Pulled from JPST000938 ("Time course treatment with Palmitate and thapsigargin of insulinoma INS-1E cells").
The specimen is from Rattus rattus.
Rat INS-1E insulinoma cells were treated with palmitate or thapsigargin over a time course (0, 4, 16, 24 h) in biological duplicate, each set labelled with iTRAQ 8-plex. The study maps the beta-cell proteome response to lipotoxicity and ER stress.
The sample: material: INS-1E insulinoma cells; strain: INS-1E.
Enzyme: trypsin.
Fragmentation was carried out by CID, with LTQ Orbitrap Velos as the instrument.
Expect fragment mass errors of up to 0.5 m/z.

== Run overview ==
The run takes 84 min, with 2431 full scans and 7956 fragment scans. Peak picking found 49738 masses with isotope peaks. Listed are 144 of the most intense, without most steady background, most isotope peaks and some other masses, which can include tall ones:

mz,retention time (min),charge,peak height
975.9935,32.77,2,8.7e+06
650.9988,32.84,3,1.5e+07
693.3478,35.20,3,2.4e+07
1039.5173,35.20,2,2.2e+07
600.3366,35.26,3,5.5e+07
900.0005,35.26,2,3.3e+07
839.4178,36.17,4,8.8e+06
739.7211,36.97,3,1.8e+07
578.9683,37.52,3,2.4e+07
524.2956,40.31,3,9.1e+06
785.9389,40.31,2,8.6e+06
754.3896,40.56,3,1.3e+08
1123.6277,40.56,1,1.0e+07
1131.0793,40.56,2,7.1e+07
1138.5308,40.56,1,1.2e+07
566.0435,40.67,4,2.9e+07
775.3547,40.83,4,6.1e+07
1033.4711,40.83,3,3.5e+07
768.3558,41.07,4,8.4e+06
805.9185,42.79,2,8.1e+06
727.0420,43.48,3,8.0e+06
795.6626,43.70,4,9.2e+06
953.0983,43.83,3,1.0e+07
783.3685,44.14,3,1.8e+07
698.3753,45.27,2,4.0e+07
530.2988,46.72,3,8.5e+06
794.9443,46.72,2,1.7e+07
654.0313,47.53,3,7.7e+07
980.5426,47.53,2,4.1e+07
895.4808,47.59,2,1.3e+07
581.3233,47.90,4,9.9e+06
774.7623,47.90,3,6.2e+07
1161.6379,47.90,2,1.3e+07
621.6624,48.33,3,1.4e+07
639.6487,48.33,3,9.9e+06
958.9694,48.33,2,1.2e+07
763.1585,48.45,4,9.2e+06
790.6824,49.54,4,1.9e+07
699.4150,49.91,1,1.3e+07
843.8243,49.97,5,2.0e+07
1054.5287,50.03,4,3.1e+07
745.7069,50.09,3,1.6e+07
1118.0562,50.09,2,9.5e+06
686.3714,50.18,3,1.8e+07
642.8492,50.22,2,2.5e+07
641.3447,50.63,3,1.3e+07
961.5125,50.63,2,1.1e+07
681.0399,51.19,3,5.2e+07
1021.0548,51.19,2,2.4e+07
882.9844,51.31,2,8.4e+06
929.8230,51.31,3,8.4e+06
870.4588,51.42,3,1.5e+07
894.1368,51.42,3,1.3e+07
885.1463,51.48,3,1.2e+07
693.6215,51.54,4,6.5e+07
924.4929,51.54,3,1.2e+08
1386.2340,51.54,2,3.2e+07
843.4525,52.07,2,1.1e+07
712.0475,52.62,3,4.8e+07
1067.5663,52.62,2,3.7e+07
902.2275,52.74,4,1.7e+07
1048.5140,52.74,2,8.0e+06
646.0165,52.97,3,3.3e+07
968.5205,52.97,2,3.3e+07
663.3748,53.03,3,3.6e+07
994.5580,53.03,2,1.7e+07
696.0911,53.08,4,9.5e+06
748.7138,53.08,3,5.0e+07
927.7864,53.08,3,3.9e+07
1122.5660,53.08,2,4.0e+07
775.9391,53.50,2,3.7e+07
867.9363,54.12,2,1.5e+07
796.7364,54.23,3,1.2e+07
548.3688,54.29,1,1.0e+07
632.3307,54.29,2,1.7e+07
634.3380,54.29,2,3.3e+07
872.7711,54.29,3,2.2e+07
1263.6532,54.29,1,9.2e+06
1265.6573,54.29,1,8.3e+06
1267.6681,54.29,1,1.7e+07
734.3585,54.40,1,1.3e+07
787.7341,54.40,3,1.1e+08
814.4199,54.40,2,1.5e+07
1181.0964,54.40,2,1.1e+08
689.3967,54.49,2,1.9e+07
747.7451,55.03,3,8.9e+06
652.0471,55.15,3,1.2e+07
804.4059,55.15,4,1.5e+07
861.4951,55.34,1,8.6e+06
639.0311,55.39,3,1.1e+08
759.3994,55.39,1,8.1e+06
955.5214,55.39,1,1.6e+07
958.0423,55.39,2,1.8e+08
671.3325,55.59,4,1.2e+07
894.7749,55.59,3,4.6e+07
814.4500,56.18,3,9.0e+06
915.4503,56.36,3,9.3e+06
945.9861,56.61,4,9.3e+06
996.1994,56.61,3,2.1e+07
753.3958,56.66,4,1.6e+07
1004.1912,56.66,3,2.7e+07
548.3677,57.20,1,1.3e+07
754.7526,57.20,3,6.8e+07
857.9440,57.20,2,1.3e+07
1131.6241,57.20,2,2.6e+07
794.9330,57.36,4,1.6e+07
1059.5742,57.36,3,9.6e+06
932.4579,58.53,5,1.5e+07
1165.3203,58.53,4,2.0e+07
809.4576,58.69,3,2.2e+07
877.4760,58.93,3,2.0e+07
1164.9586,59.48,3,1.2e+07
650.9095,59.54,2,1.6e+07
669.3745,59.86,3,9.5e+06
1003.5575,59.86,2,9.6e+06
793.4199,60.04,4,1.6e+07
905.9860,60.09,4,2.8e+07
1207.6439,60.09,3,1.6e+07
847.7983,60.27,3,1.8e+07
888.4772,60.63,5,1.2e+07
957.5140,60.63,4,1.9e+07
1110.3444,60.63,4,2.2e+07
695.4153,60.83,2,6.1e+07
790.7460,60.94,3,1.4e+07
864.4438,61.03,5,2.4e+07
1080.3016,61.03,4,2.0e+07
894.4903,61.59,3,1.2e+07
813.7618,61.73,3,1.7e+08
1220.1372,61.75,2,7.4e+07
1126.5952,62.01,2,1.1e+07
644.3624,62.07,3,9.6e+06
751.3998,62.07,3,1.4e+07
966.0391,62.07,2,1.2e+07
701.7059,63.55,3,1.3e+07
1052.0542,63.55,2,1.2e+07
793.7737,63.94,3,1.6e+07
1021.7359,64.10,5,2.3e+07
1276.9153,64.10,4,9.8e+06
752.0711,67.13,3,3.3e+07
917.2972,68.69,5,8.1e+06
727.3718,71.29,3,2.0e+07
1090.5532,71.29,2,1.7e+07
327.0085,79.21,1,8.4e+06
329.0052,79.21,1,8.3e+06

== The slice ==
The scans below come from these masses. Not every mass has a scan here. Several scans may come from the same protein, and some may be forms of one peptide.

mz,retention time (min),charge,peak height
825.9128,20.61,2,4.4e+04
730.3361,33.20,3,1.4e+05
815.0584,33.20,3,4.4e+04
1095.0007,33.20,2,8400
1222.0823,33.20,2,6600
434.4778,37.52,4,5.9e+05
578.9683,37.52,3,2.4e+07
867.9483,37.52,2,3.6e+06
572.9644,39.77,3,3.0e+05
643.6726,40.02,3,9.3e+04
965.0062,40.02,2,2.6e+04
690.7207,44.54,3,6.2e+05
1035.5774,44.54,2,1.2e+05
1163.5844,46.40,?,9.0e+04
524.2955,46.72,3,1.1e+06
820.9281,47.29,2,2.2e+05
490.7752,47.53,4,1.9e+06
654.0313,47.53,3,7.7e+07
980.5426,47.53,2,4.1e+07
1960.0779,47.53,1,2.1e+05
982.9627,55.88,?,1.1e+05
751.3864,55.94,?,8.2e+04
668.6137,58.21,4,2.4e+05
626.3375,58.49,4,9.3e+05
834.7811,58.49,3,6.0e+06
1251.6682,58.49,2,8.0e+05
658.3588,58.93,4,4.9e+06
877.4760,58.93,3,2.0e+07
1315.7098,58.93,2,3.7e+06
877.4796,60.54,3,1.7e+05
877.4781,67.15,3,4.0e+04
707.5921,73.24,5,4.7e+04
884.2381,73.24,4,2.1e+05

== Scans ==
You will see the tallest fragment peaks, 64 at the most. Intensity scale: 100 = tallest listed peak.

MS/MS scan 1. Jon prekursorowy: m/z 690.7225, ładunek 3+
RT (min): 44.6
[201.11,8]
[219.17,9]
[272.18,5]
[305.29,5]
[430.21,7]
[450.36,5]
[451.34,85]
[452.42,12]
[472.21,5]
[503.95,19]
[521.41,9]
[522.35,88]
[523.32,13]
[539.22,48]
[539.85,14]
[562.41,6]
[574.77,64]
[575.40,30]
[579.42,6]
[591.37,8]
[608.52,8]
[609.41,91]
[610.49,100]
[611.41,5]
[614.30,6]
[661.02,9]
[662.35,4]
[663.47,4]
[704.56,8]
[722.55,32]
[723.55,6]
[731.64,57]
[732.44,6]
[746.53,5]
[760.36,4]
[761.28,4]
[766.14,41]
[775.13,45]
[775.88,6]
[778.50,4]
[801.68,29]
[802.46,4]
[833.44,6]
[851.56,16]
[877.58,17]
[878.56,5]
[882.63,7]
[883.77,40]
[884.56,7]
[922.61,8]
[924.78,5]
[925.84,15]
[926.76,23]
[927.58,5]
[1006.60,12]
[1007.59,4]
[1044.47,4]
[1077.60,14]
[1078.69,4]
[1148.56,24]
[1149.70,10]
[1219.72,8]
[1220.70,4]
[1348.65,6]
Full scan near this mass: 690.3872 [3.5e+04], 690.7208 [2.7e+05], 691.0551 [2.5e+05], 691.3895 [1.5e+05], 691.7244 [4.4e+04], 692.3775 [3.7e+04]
Interpreted peaks: 451.34 -> y1; 522.35 -> y2; 609.41 -> y3; 305.29 -> y3 2+; 722.55 -> y4; 851.56 -> y5; 922.61 -> y6; 778.50 -> b4; 877.58 -> b5; 1006.60 -> b6; 503.95 -> b6 2+; 1077.60 -> b7; 539.22 -> b7 2+; 1148.56 -> b8; 574.77 -> b8 2+; 1219.72 -> b9; 610.49 -> b9 2+; 1348.65 -> b10; 731.64 -> b11 2+; 775.13 -> b12 2+; 591.37 -> y3-H2O; 704.56 -> y4-H2O; 833.44 -> y5-H2O; 760.36 -> b4-H2O; 766.14 -> b12-H2O 2+; 801.68 -> b13-H2O 2+; 663.47 -> a3; 452.42 -> y1 13C; 523.32 -> y2 13C; 723.55 -> y4 13C; 878.56 -> b5 13C; 1007.59 -> b6 13C; 1078.69 -> b7 13C; 1149.70 -> b8 13C; 1220.70 -> b9 13C
Putative peptide: [+42.0106]-SEK[+304.2054]SVEAAAELSAK[+304.2054] (99%)
Source protein: Parathymosin (Ptms, P04550, Rattus norvegicus)

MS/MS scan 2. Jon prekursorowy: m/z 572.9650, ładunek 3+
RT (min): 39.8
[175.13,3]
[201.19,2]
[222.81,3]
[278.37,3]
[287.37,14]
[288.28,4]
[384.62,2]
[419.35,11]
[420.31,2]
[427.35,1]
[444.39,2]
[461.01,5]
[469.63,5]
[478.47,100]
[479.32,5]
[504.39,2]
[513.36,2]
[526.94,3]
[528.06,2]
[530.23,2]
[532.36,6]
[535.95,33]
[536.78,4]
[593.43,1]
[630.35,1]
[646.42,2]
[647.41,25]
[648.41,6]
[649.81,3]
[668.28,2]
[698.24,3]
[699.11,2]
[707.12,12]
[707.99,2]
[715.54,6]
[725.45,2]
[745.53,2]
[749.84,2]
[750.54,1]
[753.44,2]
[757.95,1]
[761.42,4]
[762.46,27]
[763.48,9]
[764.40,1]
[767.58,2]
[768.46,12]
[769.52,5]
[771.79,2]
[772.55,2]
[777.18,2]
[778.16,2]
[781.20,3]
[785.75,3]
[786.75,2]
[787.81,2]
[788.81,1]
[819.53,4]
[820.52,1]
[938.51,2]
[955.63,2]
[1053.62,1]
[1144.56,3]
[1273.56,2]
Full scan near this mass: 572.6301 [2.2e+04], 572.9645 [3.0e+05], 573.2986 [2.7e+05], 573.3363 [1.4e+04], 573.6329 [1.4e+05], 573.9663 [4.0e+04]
Interpreted peaks: 175.13 -> y1; 444.39 -> y3; 222.81 -> y3 2+; 287.37 -> y4 2+; 478.47 -> y8 2+; 535.95 -> y9 2+; 649.81 -> y11 2+; 419.35 -> b1; 532.36 -> b2; 647.41 -> b3; 762.46 -> b4; 819.53 -> b5; 1144.56 -> b8; 715.54 -> b10 2+; 768.46 -> y6-NH3; 526.94 -> y9-H2O 2+; 707.12 -> b10-NH3 2+; 504.39 -> a2; 420.31 -> b1 13C; 648.41 -> b3 13C; 763.48 -> b4 13C; 769.52 -> y6-NH3 13C; 820.52 -> b5 13C
Putative peptide: [+304.2054]-NLDDGID[-18.0106]DERLR (40%) or [+304.2054]-NLDDGIDD[-18.0106]ERLR (40%) or [+304.2054]-NLDDGIDDE[-18.0106]RLR (5%)
Source protein: Polyadenylate-binding protein 1 (Pabpc1, Q9EPH8, Rattus norvegicus)

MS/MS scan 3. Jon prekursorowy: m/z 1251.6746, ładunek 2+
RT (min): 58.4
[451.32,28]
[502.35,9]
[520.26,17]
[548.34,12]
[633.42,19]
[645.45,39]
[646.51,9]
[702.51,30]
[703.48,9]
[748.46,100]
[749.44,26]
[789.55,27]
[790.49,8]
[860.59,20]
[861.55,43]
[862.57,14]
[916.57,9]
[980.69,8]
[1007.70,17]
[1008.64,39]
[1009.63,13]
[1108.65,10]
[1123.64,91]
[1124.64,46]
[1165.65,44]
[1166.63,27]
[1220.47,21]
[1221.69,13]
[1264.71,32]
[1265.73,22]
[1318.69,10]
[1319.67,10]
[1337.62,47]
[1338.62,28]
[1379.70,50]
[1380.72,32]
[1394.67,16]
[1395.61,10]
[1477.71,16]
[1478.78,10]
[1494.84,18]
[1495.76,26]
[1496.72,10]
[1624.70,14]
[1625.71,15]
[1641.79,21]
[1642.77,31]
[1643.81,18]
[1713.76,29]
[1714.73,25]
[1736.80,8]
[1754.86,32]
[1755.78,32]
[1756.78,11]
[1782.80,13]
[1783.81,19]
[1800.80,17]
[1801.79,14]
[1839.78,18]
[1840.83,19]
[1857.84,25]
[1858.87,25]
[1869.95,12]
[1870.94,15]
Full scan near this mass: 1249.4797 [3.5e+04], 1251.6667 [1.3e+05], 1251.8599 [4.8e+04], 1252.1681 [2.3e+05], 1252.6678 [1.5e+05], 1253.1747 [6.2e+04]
Interpreted peaks: 451.32 -> y1; 548.34 -> y2; 645.45 -> y3; 702.51 -> y4; 789.55 -> y5; 860.59 -> y6; 1007.70 -> y7; 1108.65 -> y8; 1165.65 -> y9; 1264.71 -> y10; 1379.70 -> y11; 1494.84 -> y12; 1641.79 -> y13; 1754.86 -> y14; 1869.95 -> y15; 520.26 -> b2; 633.42 -> b3; 748.46 -> b4; 861.55 -> b5; 1008.64 -> b6; 1123.64 -> b7; 1337.62 -> b9; 1394.67 -> b10; 1495.76 -> b11; 1642.77 -> b12; 1713.76 -> b13; 1800.80 -> b14; 1857.84 -> b15; 1736.80 -> y14-H2O; 502.35 -> b2-H2O; 1319.67 -> b9-H2O; 1782.80 -> b14-H2O; 1783.81 -> b14-NH3; 980.69 -> a6; 1477.71 -> b11-H2O or y12-NH3; 646.51 -> y3 13C; 703.48 -> y4 13C; 749.44 -> b4 13C; 790.49 -> y5 13C; 862.57 -> b5 13C; 1009.63 -> b6 13C; 1124.64 -> b7 13C; 1166.63 -> y9 13C; 1265.73 -> y10 13C; 1338.62 -> b9 13C; 1380.72 -> y11 13C; 1395.61 -> b10 13C; 1496.72 -> b11 13C; 1643.81 -> b12 13C; 1714.73 -> b13 13C; 1755.78 -> y14 13C; 1801.79 -> b14 13C; 1858.87 -> b15 13C; 1870.94 -> y15 13C
Putative peptide: [+304.2054]-SQLDLFDDVGTFASGPPK[+304.2054] (99%)
Source protein: ADP-ribosylation factor GTPase-activating protein 2 (Arfgap2, Q3MID3, Rattus norvegicus)

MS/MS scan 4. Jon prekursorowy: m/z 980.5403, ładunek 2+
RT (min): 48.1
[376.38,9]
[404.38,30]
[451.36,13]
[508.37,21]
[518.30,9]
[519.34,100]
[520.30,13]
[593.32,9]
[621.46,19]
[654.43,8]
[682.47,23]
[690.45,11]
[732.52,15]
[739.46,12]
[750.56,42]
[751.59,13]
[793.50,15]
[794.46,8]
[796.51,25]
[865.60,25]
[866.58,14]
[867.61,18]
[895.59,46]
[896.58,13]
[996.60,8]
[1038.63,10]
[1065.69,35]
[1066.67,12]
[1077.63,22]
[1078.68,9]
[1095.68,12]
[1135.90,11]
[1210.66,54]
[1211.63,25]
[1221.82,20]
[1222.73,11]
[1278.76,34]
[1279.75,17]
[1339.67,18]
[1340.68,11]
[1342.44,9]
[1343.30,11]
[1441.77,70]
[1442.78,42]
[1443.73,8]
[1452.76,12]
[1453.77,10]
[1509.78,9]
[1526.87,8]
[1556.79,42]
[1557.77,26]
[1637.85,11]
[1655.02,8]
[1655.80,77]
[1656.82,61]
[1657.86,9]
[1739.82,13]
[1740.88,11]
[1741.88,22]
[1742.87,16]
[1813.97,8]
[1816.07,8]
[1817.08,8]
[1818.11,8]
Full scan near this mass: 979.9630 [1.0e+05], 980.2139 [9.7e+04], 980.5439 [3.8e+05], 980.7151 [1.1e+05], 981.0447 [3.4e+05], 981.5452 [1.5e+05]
Interpreted peaks: 451.36 -> y1; 508.37 -> y2; 621.46 -> y3; 750.56 -> y4; 865.60 -> y5; 1065.69 -> y7; 1221.82 -> y9; 1278.76 -> y10; 1441.77 -> y11; 1556.79 -> y12; 404.38 -> b1; 519.34 -> b2; 682.47 -> b3; 739.46 -> b4; 796.51 -> b5; 895.59 -> b6; 996.60 -> b7; 1095.68 -> b8; 1210.66 -> b9; 1339.67 -> b10; 1452.76 -> b11; 1509.78 -> b12; 732.52 -> y4-H2O; 1077.63 -> b8-H2O; 376.38 -> a1; 654.43 -> a3; 520.30 -> b2 13C; 751.59 -> y4 13C; 866.58 -> y5 13C; 896.58 -> b6 13C; 1066.67 -> y7 13C; 1078.68 -> b8-H2O 13C; 1211.63 -> b9 13C; 1222.73 -> y9 13C; 1279.75 -> y10 13C; 1340.68 -> b10 13C; 1442.78 -> y11 13C; 1453.77 -> b11 13C; 1557.77 -> y12 13C
Putative peptide: [+304.2054]-VDYGGVTVDELGK[+304.2054] (99%)
Source protein: Phosphatidylethanolamine-binding protein 1 (Pebp1, P31044, Rattus norvegicus)

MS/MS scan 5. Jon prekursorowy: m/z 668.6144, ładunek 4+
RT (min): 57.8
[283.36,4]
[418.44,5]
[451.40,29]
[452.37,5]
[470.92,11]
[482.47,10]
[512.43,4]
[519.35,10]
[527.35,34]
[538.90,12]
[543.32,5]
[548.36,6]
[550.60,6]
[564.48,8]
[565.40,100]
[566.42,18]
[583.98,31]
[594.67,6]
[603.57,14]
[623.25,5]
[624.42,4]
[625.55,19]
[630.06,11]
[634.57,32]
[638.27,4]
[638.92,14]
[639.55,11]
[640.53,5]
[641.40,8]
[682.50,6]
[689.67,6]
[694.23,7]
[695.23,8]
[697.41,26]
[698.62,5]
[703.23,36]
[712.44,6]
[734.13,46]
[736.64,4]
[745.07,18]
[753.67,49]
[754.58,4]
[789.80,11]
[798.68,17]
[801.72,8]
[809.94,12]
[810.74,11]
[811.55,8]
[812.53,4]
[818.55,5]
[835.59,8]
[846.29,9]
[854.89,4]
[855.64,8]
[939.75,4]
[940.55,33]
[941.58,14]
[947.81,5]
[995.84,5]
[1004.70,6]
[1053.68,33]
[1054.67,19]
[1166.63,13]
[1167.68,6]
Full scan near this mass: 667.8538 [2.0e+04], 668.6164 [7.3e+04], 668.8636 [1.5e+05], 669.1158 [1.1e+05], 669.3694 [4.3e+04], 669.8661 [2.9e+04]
Interpreted peaks: 451.40 -> y1; 565.40 -> y2; 283.36 -> y2 2+; 835.59 -> y5; 418.44 -> y5 2+; 482.47 -> y6 2+; 538.90 -> y7 2+; 603.57 -> y8 2+; 638.92 -> y9 2+; 703.23 -> y10 2+; 753.67 -> y11 2+; 809.94 -> y12 2+; 519.35 -> b2; 682.50 -> b3; 940.55 -> b5; 470.92 -> b5 2+; 1053.68 -> b6; 527.35 -> b6 2+; 1166.63 -> b7; 583.98 -> b7 2+; 634.57 -> b8 2+; 734.13 -> b10 2+; 798.68 -> b11 2+; 1004.70 -> b15 2+; 548.36 -> y2-NH3; 818.55 -> y5-NH3; 630.06 -> y9-H2O 2+; 846.29 -> b12-H2O 2+; 452.37 -> y1 13C; 566.42 -> y2 13C; 941.58 -> b5 13C; 1054.67 -> b6 13C; 1167.68 -> b7 13C
Putative peptide: [+304.2054]-DVYEELLTQAEIQGNVNK[+304.2054] (99%)
Source protein: IQ motif containing GTPase activating protein 1 (Iqgap1, A0A8I6AJK7, Rattus norvegicus)

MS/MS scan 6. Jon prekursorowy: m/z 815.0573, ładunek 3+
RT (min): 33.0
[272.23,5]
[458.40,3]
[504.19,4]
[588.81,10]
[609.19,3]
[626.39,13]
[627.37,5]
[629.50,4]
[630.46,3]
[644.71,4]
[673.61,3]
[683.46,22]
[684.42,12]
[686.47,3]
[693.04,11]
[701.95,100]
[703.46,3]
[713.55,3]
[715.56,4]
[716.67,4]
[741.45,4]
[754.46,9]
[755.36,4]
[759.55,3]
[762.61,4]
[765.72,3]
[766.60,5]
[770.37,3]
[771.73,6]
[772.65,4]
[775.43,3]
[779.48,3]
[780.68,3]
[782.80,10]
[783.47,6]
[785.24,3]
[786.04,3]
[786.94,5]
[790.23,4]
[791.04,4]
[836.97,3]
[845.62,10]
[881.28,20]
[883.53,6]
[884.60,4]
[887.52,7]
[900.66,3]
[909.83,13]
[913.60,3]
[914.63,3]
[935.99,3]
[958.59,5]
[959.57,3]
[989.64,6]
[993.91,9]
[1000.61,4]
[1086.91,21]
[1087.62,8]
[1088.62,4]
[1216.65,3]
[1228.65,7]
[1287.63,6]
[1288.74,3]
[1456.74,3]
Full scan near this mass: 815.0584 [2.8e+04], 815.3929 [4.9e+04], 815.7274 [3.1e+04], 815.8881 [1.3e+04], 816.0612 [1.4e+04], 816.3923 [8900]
Interpreted peaks: 272.23 -> y2; 458.40 -> y4; 626.39 -> y6; 683.46 -> y7; 754.46 -> y8; 883.53 -> y9; 887.52 -> b8; 958.59 -> b9; 1087.62 -> b10; 1216.65 -> b11; 1287.63 -> b12; 845.62 -> b16 2+; 881.28 -> b17 2+; 909.83 -> b18 2+; 993.91 -> b20 2+; 1086.91 -> b22 2+; 627.37 -> y6 13C; 684.42 -> y7 13C; 755.36 -> y8 13C; 884.60 -> y9 13C; 959.57 -> b9 13C; 1088.62 -> b10 13C; 1288.74 -> b12 13C
Putative peptide: [+304.2054]-GAASGPAAAEEAGSEEAGPAGEPR (99%)
Source protein: Potassium/sodium hyperpolarization-activated cyclic nucleotide-gated channel 2 (Hcn2, Q9JKA9, Rattus norvegicus)

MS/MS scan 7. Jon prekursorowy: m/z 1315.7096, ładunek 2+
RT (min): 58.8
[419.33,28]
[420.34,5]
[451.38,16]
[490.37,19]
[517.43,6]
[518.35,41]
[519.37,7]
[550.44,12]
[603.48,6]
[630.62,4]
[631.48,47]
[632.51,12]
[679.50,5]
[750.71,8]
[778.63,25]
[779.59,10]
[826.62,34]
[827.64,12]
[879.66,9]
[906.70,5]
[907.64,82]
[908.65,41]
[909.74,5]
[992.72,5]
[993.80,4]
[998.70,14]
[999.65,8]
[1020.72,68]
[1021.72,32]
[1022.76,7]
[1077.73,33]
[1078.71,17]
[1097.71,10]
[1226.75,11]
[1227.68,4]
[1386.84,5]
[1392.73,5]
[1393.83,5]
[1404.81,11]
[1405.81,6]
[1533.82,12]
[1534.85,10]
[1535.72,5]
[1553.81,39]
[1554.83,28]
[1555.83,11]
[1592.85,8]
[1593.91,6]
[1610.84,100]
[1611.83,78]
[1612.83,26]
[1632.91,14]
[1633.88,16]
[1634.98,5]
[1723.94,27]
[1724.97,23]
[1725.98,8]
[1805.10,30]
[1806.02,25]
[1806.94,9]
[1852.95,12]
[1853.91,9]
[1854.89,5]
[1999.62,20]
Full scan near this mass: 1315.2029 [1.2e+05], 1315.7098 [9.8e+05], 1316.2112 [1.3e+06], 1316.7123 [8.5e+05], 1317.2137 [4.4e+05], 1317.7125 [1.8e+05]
Interpreted peaks: 451.38 -> y1; 550.44 -> y2; 679.50 -> y3; 826.62 -> y4; 998.70 -> y6; 1097.71 -> y7; 1226.75 -> y8; 1553.81 -> y11; 1610.84 -> y12; 1723.94 -> y13; 1852.95 -> y14; 419.33 -> b1; 518.35 -> b2; 631.48 -> b3; 778.63 -> b4; 907.64 -> b5; 1020.72 -> b6; 1077.73 -> b7; 1404.81 -> b10; 1533.82 -> b11; 1632.91 -> b12; 1805.10 -> b14; 1592.85 -> y12-H2O; 1386.84 -> b10-H2O; 490.37 -> a2; 603.48 -> a3; 879.66 -> a5; 992.72 -> a6; 420.34 -> b1 13C; 519.37 -> b2 13C; 632.51 -> b3 13C; 779.59 -> b4 13C; 827.64 -> y4 13C; 908.65 -> b5 13C; 999.65 -> y6 13C; 1021.72 -> b6 13C; 1078.71 -> b7 13C; 1227.68 -> y8 13C; 1405.81 -> b10 13C; 1534.85 -> b11 13C; 1554.83 -> y11 13C; 1611.83 -> y12 13C; 1633.88 -> b12 13C; 1724.97 -> y13 13C; 1806.02 -> b14 13C; 1853.91 -> y14 13C
Putative peptide: [+304.2054]-NVIFEIGPTEEVGDFEVK[+304.2054] (99%)
Source protein: IQ motif containing GTPase activating protein 1 (Iqgap1, A0A8I6AJK7, Rattus norvegicus)

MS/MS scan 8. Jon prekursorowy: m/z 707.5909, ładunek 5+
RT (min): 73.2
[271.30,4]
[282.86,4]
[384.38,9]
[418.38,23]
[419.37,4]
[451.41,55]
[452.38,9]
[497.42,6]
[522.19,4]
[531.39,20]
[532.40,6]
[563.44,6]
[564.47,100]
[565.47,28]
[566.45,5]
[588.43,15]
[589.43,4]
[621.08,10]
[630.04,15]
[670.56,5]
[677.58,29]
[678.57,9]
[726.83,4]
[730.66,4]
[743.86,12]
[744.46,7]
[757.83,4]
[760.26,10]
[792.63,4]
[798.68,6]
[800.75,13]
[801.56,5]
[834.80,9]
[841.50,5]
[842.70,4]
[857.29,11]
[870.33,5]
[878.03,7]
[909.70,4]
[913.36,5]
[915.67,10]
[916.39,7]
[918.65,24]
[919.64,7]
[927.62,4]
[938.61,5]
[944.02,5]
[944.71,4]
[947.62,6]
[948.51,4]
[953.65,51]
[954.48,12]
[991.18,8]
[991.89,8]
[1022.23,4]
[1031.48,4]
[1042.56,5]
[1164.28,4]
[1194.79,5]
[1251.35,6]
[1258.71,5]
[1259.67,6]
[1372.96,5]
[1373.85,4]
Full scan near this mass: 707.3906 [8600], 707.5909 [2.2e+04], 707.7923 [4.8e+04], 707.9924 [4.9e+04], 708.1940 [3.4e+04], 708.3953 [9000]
Interpreted peaks: 451.41 -> y1; 564.47 -> y2; 282.86 -> y2 2+; 677.58 -> y3; 418.38 -> b1; 531.39 -> b2; 588.43 -> b3; 798.68 -> b5; 927.62 -> b6; 1042.56 -> b7; 1258.71 -> b9; 630.04 -> b9 2+; 938.61 -> b14 2+; 1251.35 -> b19 2+; 1372.96 -> b21 2+; 909.70 -> b6-H2O; 419.37 -> b1 13C; 452.38 -> y1 13C; 532.40 -> b2 13C; 565.47 -> y2 13C; 589.43 -> b3 13C; 678.57 -> y3 13C
Putative peptide: [+304.2054]-IIGPLEDSELFNQDDFHLLENIILK[+304.2054] (99%)
Source protein: UDP-glucose:glycoprotein glucosyltransferase 1 (Uggt1, Q9JLA3, Rattus norvegicus)

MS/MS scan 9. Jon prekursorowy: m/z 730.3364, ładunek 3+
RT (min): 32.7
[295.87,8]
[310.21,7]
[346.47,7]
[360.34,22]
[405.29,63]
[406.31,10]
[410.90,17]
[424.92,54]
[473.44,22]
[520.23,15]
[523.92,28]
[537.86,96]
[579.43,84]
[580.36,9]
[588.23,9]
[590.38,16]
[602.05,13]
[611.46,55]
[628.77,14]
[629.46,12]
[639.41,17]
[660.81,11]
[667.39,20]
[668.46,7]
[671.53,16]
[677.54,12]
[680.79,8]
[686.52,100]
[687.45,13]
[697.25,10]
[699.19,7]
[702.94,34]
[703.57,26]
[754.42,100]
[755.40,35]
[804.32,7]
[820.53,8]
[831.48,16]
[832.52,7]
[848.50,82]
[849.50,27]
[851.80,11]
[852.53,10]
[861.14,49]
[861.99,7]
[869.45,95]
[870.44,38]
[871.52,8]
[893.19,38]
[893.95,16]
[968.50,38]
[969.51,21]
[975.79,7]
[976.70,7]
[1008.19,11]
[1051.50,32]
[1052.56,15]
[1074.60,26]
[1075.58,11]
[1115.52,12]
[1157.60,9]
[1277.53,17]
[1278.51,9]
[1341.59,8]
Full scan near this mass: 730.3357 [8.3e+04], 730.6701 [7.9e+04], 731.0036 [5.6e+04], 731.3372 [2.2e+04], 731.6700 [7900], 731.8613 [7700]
Interpreted peaks: 405.29 -> y3; 520.23 -> y4; 667.39 -> y5; 754.42 -> y6; 869.45 -> y7; 968.50 -> y8; 1115.52 -> y9; 1341.59 -> y11; 671.53 -> y11 2+; 590.38 -> b2; 295.87 -> b2 2+; 360.34 -> b3 2+; 848.50 -> b4; 424.92 -> b4 2+; 473.44 -> b5 2+; 1074.60 -> b6; 537.86 -> b6 2+; 611.46 -> b7 2+; 660.81 -> b8 2+; 893.19 -> b12 2+; 1008.19 -> b14 2+; 831.48 -> b4-NH3; 820.53 -> a4; 406.31 -> y3 13C; 668.46 -> y5 13C; 755.40 -> y6 13C; 832.52 -> b4-NH3 13C; 849.50 -> b4 13C; 870.44 -> y7 13C; 969.51 -> y8 13C; 1075.58 -> b6 13C
Putative peptide: [+304.2054]-REEEPEM[+15.9949]VDSFDTER (99%)
Source protein: Mitochondrial ribosomal protein L55 (Predicted), isoform CRA_a (Mrpl55, A6HEY4, Rattus norvegicus)

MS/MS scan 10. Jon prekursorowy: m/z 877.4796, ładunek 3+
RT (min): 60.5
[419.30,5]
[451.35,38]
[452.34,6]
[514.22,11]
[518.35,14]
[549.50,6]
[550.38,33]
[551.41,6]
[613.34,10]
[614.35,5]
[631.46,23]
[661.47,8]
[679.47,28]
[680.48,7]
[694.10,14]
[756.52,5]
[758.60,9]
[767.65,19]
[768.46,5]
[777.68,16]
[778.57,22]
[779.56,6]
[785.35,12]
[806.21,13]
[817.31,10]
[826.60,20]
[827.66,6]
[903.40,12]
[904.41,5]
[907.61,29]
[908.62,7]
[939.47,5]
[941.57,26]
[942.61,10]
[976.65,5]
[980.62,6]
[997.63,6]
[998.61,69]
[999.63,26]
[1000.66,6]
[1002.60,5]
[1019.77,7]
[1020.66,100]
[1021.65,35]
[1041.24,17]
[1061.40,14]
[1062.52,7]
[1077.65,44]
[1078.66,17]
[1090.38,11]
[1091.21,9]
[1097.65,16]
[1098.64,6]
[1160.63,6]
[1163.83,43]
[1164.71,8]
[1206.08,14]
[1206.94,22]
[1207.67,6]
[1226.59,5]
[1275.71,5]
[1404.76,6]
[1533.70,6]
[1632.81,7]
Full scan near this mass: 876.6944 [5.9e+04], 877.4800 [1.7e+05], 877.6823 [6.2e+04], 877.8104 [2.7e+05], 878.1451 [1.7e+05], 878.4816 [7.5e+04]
The same neutral mass as scan 7, at another charge, but 2 min later. The peaks in common include scan 7's b12, y1, y2, y3, y4, y6, y7 and y8.
Interpreted peaks: 451.35 -> y1; 550.38 -> y2; 679.47 -> y3; 826.60 -> y4; 941.57 -> y5; 998.61 -> y6; 1097.65 -> y7; 549.50 -> y7 2+; 1226.59 -> y8; 777.68 -> y11 2+; 806.21 -> y12 2+; 419.30 -> b1; 518.35 -> b2; 631.46 -> b3; 778.57 -> b4; 907.61 -> b5; 1020.66 -> b6; 1077.65 -> b7; 1275.71 -> b9; 1404.76 -> b10; 1533.70 -> b11; 767.65 -> b11 2+; 1632.81 -> b12; 817.31 -> b12 2+; 903.40 -> b14 2+; 976.65 -> b15 2+; 1041.24 -> b16 2+; 661.47 -> y3-H2O; 980.62 -> y6-H2O; 613.34 -> b3-H2O; 1002.60 -> b6-H2O; 694.10 -> b10-H2O 2+; 758.60 -> b11-H2O 2+; 452.34 -> y1 13C; 551.41 -> y2 13C; 614.35 -> b3-H2O 13C; 680.48 -> y3 13C; 779.56 -> b4 13C; 827.66 -> y4 13C; 908.62 -> b5 13C; 942.61 -> y5 13C; 999.63 -> y6 13C; 1021.65 -> b6 13C; 1078.66 -> b7 13C; 1098.64 -> y7 13C
Putative peptide: [+304.2054]-NVIFEIGPTEEVGDFEVK[+304.2054] (99%)
Source protein: IQ motif containing GTPase activating protein 1 (Iqgap1, A0A8I6AJK7, Rattus norvegicus)

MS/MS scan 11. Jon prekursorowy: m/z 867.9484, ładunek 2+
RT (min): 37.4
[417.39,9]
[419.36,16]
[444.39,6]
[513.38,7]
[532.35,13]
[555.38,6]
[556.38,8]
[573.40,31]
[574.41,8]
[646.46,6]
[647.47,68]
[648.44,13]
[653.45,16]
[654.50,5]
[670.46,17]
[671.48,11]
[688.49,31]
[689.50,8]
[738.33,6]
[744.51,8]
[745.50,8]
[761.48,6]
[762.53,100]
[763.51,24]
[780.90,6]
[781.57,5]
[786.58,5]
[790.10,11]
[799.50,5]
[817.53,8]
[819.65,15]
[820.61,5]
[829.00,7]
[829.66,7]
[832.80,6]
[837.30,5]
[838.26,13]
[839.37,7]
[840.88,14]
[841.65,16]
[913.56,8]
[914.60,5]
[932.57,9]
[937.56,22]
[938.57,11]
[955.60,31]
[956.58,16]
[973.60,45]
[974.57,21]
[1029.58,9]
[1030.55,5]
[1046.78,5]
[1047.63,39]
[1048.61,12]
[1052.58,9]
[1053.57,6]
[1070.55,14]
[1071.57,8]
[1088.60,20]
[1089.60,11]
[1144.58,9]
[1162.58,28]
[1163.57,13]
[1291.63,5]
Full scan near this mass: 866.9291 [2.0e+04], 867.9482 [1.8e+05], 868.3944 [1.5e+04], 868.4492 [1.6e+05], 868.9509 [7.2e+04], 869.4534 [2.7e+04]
Interpreted peaks: 444.39 -> y3; 573.40 -> y4; 688.49 -> y5; 973.60 -> y8; 1088.60 -> y9; 419.36 -> b1; 532.35 -> b2; 647.47 -> b3; 762.53 -> b4; 819.65 -> b5; 932.57 -> b6; 1047.63 -> b7; 1162.58 -> b8; 1291.63 -> b9; 555.38 -> y4-H2O; 556.38 -> y4-NH3; 670.46 -> y5-H2O; 744.51 -> b4-H2O; 745.50 -> b4-NH3; 1029.58 -> b7-H2O; 1144.58 -> b8-H2O; 574.41 -> y4 13C; 648.44 -> b3 13C; 689.50 -> y5 13C; 763.51 -> b4 13C; 820.61 -> b5 13C; 974.57 -> y8 13C; 1048.61 -> b7 13C; 1089.60 -> y9 13C; 1163.57 -> b8 13C
Putative peptide: [+304.2054]-NLDDGIDDERLR (99%)
Source protein: Polyadenylate-binding protein 1 (Pabpc1, Q9EPH8, Rattus norvegicus)

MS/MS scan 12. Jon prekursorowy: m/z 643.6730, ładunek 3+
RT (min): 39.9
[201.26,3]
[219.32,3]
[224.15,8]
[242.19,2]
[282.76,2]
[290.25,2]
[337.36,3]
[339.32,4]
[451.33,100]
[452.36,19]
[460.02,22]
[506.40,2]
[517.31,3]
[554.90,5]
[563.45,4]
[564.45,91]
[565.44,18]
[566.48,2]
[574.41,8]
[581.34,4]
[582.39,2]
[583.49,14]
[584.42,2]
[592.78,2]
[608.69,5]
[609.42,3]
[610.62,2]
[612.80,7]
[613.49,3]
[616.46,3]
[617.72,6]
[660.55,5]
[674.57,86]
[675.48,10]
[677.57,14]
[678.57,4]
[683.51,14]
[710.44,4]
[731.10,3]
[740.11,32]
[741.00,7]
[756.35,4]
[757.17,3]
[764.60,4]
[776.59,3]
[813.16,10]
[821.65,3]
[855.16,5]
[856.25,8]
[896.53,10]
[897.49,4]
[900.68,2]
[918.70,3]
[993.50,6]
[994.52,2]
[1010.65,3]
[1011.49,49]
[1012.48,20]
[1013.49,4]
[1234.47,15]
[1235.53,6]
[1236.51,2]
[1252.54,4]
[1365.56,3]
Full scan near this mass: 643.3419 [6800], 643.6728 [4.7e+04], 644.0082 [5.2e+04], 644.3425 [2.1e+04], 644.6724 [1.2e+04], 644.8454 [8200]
Interpreted peaks: 451.33 -> y1; 564.45 -> y2; 282.76 -> y2 2+; 677.57 -> y3; 339.32 -> y3 2+; 764.60 -> y4; 821.65 -> y5; 918.70 -> y6; 460.02 -> y6 2+; 517.31 -> y7 2+; 581.34 -> b2; 710.44 -> b3; 896.53 -> b5; 1011.49 -> b6; 506.40 -> b6 2+; 554.90 -> b7 2+; 583.49 -> b8 2+; 1252.54 -> b9; 1365.56 -> b10; 683.51 -> b10 2+; 740.11 -> b11 2+; 660.55 -> y3-NH3; 900.68 -> y6-H2O; 993.50 -> b6-H2O; 574.41 -> b8-H2O 2+; 674.57 -> b10-H2O 2+; 565.44 -> y2 13C; 678.57 -> y3 13C; 897.49 -> b5 13C; 994.52 -> b6-H2O 13C; 1012.48 -> b6 13C
Putative peptide: [+304.2054]-M[+15.9949]EEGEDPGSLIK[+304.2054] (99%)
Source protein: Transmembrane protein 205 (Tmem205, A6JNV8, Rattus norvegicus)

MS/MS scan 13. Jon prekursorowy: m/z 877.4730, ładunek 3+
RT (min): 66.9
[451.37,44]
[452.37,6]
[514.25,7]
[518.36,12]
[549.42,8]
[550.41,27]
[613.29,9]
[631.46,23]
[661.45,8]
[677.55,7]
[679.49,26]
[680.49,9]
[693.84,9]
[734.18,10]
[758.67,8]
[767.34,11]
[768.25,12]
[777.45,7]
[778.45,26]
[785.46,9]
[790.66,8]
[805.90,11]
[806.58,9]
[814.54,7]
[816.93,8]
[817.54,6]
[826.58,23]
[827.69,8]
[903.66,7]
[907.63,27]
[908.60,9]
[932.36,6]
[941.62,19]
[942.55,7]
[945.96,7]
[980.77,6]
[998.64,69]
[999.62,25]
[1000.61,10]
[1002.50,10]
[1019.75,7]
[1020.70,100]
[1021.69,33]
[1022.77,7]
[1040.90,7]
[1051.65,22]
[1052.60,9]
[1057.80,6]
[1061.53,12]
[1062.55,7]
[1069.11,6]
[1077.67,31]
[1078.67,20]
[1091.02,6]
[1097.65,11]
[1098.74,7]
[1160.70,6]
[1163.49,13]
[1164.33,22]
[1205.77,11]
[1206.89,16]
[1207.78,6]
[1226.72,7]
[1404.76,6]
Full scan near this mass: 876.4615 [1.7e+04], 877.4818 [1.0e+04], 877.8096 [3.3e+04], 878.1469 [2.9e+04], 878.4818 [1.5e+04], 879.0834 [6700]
The same neutral mass as scan 7, at another charge, but 8 min later. Shared peaks include scan 7's b10, y1, y2, y3, y4, y6, y7 and y8.
Interpreted peaks: 451.37 -> y1; 550.41 -> y2; 679.49 -> y3; 826.58 -> y4; 941.62 -> y5; 998.64 -> y6; 1097.65 -> y7; 549.42 -> y7 2+; 1226.72 -> y8; 777.45 -> y11 2+; 805.90 -> y12 2+; 518.36 -> b2; 631.46 -> b3; 778.45 -> b4; 907.63 -> b5; 1020.70 -> b6; 1077.67 -> b7; 1404.76 -> b10; 767.34 -> b11 2+; 816.93 -> b12 2+; 661.45 -> y3-H2O; 693.84 -> b10-H2O 2+; 452.37 -> y1 13C; 680.49 -> y3 13C; 827.69 -> y4 13C; 908.60 -> b5 13C; 942.55 -> y5 13C; 999.62 -> y6 13C; 1021.69 -> b6 13C; 1078.67 -> b7 13C; 1098.74 -> y7 13C
Putative peptide: [+304.2054]-NVIFEIGPTEEVGDFEVK[+304.2054] (99%)
Source protein: IQ motif containing GTPase activating protein 1 (Iqgap1, A0A8I6AJK7, Rattus norvegicus)

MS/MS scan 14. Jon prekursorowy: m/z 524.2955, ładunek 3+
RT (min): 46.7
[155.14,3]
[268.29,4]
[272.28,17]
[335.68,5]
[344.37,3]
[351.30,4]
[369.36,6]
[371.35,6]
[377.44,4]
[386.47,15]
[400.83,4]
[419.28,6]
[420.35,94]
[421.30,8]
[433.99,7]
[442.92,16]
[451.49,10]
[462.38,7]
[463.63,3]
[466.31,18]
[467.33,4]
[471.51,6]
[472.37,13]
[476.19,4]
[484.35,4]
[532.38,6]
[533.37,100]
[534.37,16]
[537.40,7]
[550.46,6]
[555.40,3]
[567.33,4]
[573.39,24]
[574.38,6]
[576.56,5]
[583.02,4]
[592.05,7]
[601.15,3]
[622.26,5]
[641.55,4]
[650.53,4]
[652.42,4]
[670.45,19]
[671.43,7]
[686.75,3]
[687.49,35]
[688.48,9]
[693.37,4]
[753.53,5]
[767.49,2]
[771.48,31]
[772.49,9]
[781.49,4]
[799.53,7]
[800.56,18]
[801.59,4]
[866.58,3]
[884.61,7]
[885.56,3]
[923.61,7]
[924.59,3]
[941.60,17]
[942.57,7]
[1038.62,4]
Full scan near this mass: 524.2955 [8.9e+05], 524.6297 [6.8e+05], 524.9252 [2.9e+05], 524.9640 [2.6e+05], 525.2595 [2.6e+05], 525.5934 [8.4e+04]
Interpreted peaks: no assignments
Putative peptide: unidentified

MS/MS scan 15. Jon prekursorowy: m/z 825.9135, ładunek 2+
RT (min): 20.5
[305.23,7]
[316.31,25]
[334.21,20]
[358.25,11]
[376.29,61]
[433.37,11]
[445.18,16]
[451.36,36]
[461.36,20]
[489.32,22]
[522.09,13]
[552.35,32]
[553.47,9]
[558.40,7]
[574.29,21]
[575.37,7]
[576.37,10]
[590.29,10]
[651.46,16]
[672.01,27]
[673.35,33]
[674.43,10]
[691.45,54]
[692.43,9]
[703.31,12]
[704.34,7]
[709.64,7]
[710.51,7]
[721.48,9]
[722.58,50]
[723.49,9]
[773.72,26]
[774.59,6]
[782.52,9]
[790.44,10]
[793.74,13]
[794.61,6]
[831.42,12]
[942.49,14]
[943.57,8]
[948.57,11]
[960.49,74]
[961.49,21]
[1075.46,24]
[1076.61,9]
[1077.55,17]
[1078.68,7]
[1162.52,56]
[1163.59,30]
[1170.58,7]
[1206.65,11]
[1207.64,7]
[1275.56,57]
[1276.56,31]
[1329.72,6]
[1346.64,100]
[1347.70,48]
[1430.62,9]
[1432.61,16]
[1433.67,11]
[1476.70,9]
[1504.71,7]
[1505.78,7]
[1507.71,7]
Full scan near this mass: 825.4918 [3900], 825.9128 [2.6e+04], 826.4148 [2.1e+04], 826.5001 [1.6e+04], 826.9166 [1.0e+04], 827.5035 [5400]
Interpreted peaks: 445.18 -> y4; 574.29 -> y5; 703.31 -> y6; 831.42 -> y7; 960.49 -> y8; 1075.46 -> y9; 1162.52 -> y10; 1275.56 -> y11; 376.29 -> b1; 489.32 -> b2; 576.37 -> b3; 691.45 -> b4; 948.57 -> b6; 1077.55 -> b7; 1206.65 -> b8; 1476.70 -> b11; 942.49 -> y8-H2O; 558.40 -> b3-H2O; 673.35 -> b4-H2O; 461.36 -> a2; 575.37 -> y5 13C; 674.43 -> b4-H2O 13C; 692.43 -> b4 13C; 704.34 -> y6 13C; 943.57 -> y8-H2O 13C; 961.49 -> y8 13C; 1076.61 -> y9 13C; 1078.68 -> b7 13C; 1163.59 -> y10 13C; 1207.64 -> b8 13C; 1276.56 -> y11 13C
Putative peptide: [+304.2054]-ALSDEQEEQAAR (99%)
Source protein: PHD finger protein 24 (Phf24, A0A8I6GMB9, Rattus norvegicus)

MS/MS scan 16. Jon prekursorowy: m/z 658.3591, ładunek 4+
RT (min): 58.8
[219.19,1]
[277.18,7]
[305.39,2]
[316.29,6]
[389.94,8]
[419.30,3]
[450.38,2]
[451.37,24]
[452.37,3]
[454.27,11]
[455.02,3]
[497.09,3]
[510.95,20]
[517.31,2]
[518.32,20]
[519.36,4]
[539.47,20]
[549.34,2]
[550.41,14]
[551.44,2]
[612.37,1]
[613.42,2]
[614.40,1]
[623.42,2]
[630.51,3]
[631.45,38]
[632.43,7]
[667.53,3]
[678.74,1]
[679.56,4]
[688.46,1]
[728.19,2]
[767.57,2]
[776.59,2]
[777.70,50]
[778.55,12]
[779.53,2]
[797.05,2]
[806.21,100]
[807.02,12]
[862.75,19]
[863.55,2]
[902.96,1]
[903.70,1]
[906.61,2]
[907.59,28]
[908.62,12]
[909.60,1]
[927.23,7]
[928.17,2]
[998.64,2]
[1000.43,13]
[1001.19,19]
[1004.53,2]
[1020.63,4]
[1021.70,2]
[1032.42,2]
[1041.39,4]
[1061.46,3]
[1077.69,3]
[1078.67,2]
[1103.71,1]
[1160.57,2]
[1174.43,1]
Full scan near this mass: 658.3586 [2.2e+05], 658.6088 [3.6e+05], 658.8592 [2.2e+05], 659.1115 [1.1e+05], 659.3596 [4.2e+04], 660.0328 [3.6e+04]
Same neutral mass as scan 7, at another charge and at about the same time. Shared peaks include scan 7's b2, b3, b5, b6, b7, y1, y2 and y3.
Interpreted peaks: 451.37 -> y1; 550.41 -> y2; 679.56 -> y3; 777.70 -> y11 2+; 806.21 -> y12 2+; 862.75 -> y13 2+; 927.23 -> y14 2+; 1000.43 -> y15 2+; 419.30 -> b1; 518.32 -> b2; 631.45 -> b3; 907.59 -> b5; 454.27 -> b5 2+; 1020.63 -> b6; 510.95 -> b6 2+; 1077.69 -> b7; 539.47 -> b7 2+; 452.37 -> y1 13C; 519.36 -> b2 13C; 551.44 -> y2 13C; 632.43 -> b3 13C; 908.62 -> b5 13C; 1021.70 -> b6 13C; 1078.67 -> b7 13C
Putative peptide: [+304.2054]-NVIFEIGPTEEVGDFEVK[+304.2054] (99%)
Source protein: IQ motif containing GTPase activating protein 1 (Iqgap1, A0A8I6AJK7, Rattus norvegicus)

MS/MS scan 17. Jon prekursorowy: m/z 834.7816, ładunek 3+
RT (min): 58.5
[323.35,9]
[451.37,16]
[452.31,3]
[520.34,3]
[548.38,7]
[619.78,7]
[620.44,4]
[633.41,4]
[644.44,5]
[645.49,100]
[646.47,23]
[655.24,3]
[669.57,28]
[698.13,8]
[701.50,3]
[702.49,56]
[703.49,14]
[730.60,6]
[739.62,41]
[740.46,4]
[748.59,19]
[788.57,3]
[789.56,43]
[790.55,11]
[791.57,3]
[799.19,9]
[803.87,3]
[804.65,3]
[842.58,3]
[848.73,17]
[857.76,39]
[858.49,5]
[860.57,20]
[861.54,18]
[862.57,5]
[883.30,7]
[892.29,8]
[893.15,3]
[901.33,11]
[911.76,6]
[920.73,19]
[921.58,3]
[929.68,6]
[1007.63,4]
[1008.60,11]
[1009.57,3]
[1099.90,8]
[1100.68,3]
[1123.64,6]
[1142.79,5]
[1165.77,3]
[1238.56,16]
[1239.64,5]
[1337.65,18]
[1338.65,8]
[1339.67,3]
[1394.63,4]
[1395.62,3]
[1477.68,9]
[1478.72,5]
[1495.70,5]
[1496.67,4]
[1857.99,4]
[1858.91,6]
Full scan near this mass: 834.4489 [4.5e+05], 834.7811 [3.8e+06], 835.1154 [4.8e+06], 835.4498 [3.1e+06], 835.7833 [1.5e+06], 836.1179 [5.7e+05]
The same neutral mass as scan 3, at another charge and at about the same time. Recurring here: scan 3's y1, y2, y3, y4, y5, y6, y7 and y9.
Interpreted peaks: 451.37 -> y1; 548.38 -> y2; 645.49 -> y3; 323.35 -> y3 2+; 702.49 -> y4; 789.56 -> y5; 860.57 -> y6; 1007.63 -> y7; 1165.77 -> y9; 520.34 -> b2; 633.41 -> b3; 1008.60 -> b6; 1123.64 -> b7; 1238.56 -> b8; 1337.65 -> b9; 669.57 -> b9 2+; 1394.63 -> b10; 698.13 -> b10 2+; 1495.70 -> b11; 857.76 -> b13 2+; 901.33 -> b14 2+; 1857.99 -> b15; 929.68 -> b15 2+; 842.58 -> y6-H2O; 739.62 -> b11-H2O 2+; 848.73 -> b13-H2O 2+; 892.29 -> b14-H2O 2+; 920.73 -> b15-H2O 2+; 748.59 -> b11 2+ or b4; 452.31 -> y1 13C; 646.47 -> y3 13C; 703.49 -> y4 13C; 790.55 -> y5 13C; 1009.57 -> b6 13C; 1239.64 -> b8 13C; 1338.65 -> b9 13C; 1395.62 -> b10 13C; 1496.67 -> b11 13C
Putative peptide: [+304.2054]-SQLDLFDDVGTFASGPPK[+304.2054] (99%)
Source protein: ADP-ribosylation factor GTPase-activating protein 2 (Arfgap2, Q3MID3, Rattus norvegicus)

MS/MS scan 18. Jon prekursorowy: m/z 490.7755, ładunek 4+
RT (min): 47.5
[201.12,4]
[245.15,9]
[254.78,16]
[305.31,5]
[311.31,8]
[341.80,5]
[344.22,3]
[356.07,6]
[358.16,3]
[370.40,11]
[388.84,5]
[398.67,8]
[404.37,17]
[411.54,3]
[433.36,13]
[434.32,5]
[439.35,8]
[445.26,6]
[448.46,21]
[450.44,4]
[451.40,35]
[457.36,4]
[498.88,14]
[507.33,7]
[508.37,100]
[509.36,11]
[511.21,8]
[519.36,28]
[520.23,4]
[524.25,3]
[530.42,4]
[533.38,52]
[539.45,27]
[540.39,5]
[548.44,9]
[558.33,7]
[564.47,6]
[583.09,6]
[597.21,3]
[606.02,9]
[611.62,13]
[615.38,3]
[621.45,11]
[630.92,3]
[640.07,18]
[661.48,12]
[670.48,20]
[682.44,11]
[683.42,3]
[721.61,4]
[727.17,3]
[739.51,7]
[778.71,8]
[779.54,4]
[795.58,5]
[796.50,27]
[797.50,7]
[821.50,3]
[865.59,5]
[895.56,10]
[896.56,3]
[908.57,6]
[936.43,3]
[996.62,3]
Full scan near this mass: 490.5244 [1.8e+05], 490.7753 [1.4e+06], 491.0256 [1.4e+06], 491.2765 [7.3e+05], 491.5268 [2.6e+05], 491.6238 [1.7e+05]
Same neutral mass as scan 4, in a different charge state. Recurring here: scan 4's b4, b5, b6, b7, y1, y2, y3 and y5.
Interpreted peaks: 451.40 -> y1; 508.37 -> y2; 254.78 -> y2 2+; 621.45 -> y3; 311.31 -> y3 2+; 865.59 -> y5; 533.38 -> y7 2+; 583.09 -> y8 2+; 611.62 -> y9 2+; 640.07 -> y10 2+; 404.37 -> b1; 519.36 -> b2; 682.44 -> b3; 739.51 -> b4; 370.40 -> b4 2+; 796.50 -> b5; 895.56 -> b6; 448.46 -> b6 2+; 996.62 -> b7; 498.88 -> b7 2+; 548.44 -> b8 2+; 606.02 -> b9 2+; 670.48 -> b10 2+; 439.35 -> b6-H2O 2+; 539.45 -> b8-H2O 2+; 661.48 -> b10-H2O 2+; 433.36 -> y1-H2O or y5 2+; 509.36 -> y2 13C; 520.23 -> b2 13C; 683.42 -> b3 13C; 797.50 -> b5 13C; 896.56 -> b6 13C
Putative peptide: [+304.2054]-VDYGGVTVDELGK[+304.2054] (99%)
Source protein: Phosphatidylethanolamine-binding protein 1 (Pebp1, P31044, Rattus norvegicus)

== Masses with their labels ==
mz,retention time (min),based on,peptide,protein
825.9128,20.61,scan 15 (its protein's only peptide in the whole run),[+304.2054]-ALSDEQEEQAAR,Phf24 (rests on one peptide)
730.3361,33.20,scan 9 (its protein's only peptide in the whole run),[+304.2054]-REEEPEM[+15.9949]VDSFDTER,Mrpl55 (rests on one peptide)
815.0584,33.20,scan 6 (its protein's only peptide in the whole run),[+304.2054]-GAASGPAAAEEAGSEEAGPAGEPR,Hcn2 (rests on one peptide)
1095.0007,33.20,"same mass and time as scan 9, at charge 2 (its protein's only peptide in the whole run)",[+304.2054]-REEEPEM[+15.9949]VDSFDTER,Mrpl55 (rests on one peptide)
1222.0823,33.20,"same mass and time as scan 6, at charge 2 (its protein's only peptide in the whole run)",[+304.2054]-GAASGPAAAEEAGSEEAGPAGEPR,Hcn2 (rests on one peptide)
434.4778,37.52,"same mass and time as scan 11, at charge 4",[+304.2054]-NLDDGIDDERLR,Pabpc1
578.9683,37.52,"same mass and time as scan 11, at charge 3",[+304.2054]-NLDDGIDDERLR,Pabpc1
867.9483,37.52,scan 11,[+304.2054]-NLDDGIDDERLR,Pabpc1
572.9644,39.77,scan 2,[+304.2054]-NLDDGID[-18.0106]DERLR (site uncertain),Pabpc1
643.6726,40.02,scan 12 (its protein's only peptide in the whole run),[+304.2054]-M[+15.9949]EEGEDPGSLIK[+304.2054],Tmem205 (rests on one peptide)
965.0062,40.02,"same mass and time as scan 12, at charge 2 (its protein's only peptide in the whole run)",[+304.2054]-M[+15.9949]EEGEDPGSLIK[+304.2054],Tmem205 (rests on one peptide)
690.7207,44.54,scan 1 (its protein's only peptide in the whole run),[+42.0106]-SEK[+304.2054]SVEAAAELSAK[+304.2054],Ptms (rests on one peptide)
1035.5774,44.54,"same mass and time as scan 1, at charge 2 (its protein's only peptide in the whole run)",[+42.0106]-SEK[+304.2054]SVEAAAELSAK[+304.2054],Ptms (rests on one peptide)
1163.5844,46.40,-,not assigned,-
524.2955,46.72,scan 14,not assigned,-
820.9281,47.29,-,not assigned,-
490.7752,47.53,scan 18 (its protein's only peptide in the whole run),[+304.2054]-VDYGGVTVDELGK[+304.2054],Pebp1 (rests on one peptide)
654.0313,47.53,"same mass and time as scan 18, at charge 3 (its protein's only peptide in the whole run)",[+304.2054]-VDYGGVTVDELGK[+304.2054],Pebp1 (rests on one peptide)
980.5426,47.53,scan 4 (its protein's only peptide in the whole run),[+304.2054]-VDYGGVTVDELGK[+304.2054],Pebp1 (rests on one peptide)
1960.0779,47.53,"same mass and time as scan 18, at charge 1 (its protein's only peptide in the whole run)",[+304.2054]-VDYGGVTVDELGK[+304.2054],Pebp1 (rests on one peptide)
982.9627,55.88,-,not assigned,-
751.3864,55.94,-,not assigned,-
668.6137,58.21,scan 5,[+304.2054]-DVYEELLTQAEIQGNVNK[+304.2054],Iqgap1
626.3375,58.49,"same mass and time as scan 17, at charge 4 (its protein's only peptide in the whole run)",[+304.2054]-SQLDLFDDVGTFASGPPK[+304.2054],Arfgap2 (rests on one peptide)
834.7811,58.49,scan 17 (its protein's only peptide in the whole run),[+304.2054]-SQLDLFDDVGTFASGPPK[+304.2054],Arfgap2 (rests on one peptide)
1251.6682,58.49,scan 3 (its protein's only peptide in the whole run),[+304.2054]-SQLDLFDDVGTFASGPPK[+304.2054],Arfgap2 (rests on one peptide)
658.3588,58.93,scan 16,[+304.2054]-NVIFEIGPTEEVGDFEVK[+304.2054],Iqgap1
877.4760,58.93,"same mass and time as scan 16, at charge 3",[+304.2054]-NVIFEIGPTEEVGDFEVK[+304.2054],Iqgap1
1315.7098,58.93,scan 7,[+304.2054]-NVIFEIGPTEEVGDFEVK[+304.2054],Iqgap1
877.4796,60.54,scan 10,[+304.2054]-NVIFEIGPTEEVGDFEVK[+304.2054],Iqgap1
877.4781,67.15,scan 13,[+304.2054]-NVIFEIGPTEEVGDFEVK[+304.2054],Iqgap1
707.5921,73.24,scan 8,[+304.2054]-IIGPLEDSELFNQDDFHLLENIILK[+304.2054],Uggt1
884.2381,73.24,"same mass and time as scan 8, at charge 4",[+304.2054]-IIGPLEDSELFNQDDFHLLENIILK[+304.2054],Uggt1

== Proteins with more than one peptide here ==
- Scans 5, 7, 10, 13 and 16: 2 peptides of IQ motif containing GTPase activating protein 1 (Iqgap1, A0A8I6AJK7, Rattus norvegicus). These scans cover residues 404-421 and 1706-1723 of its 1776 residues.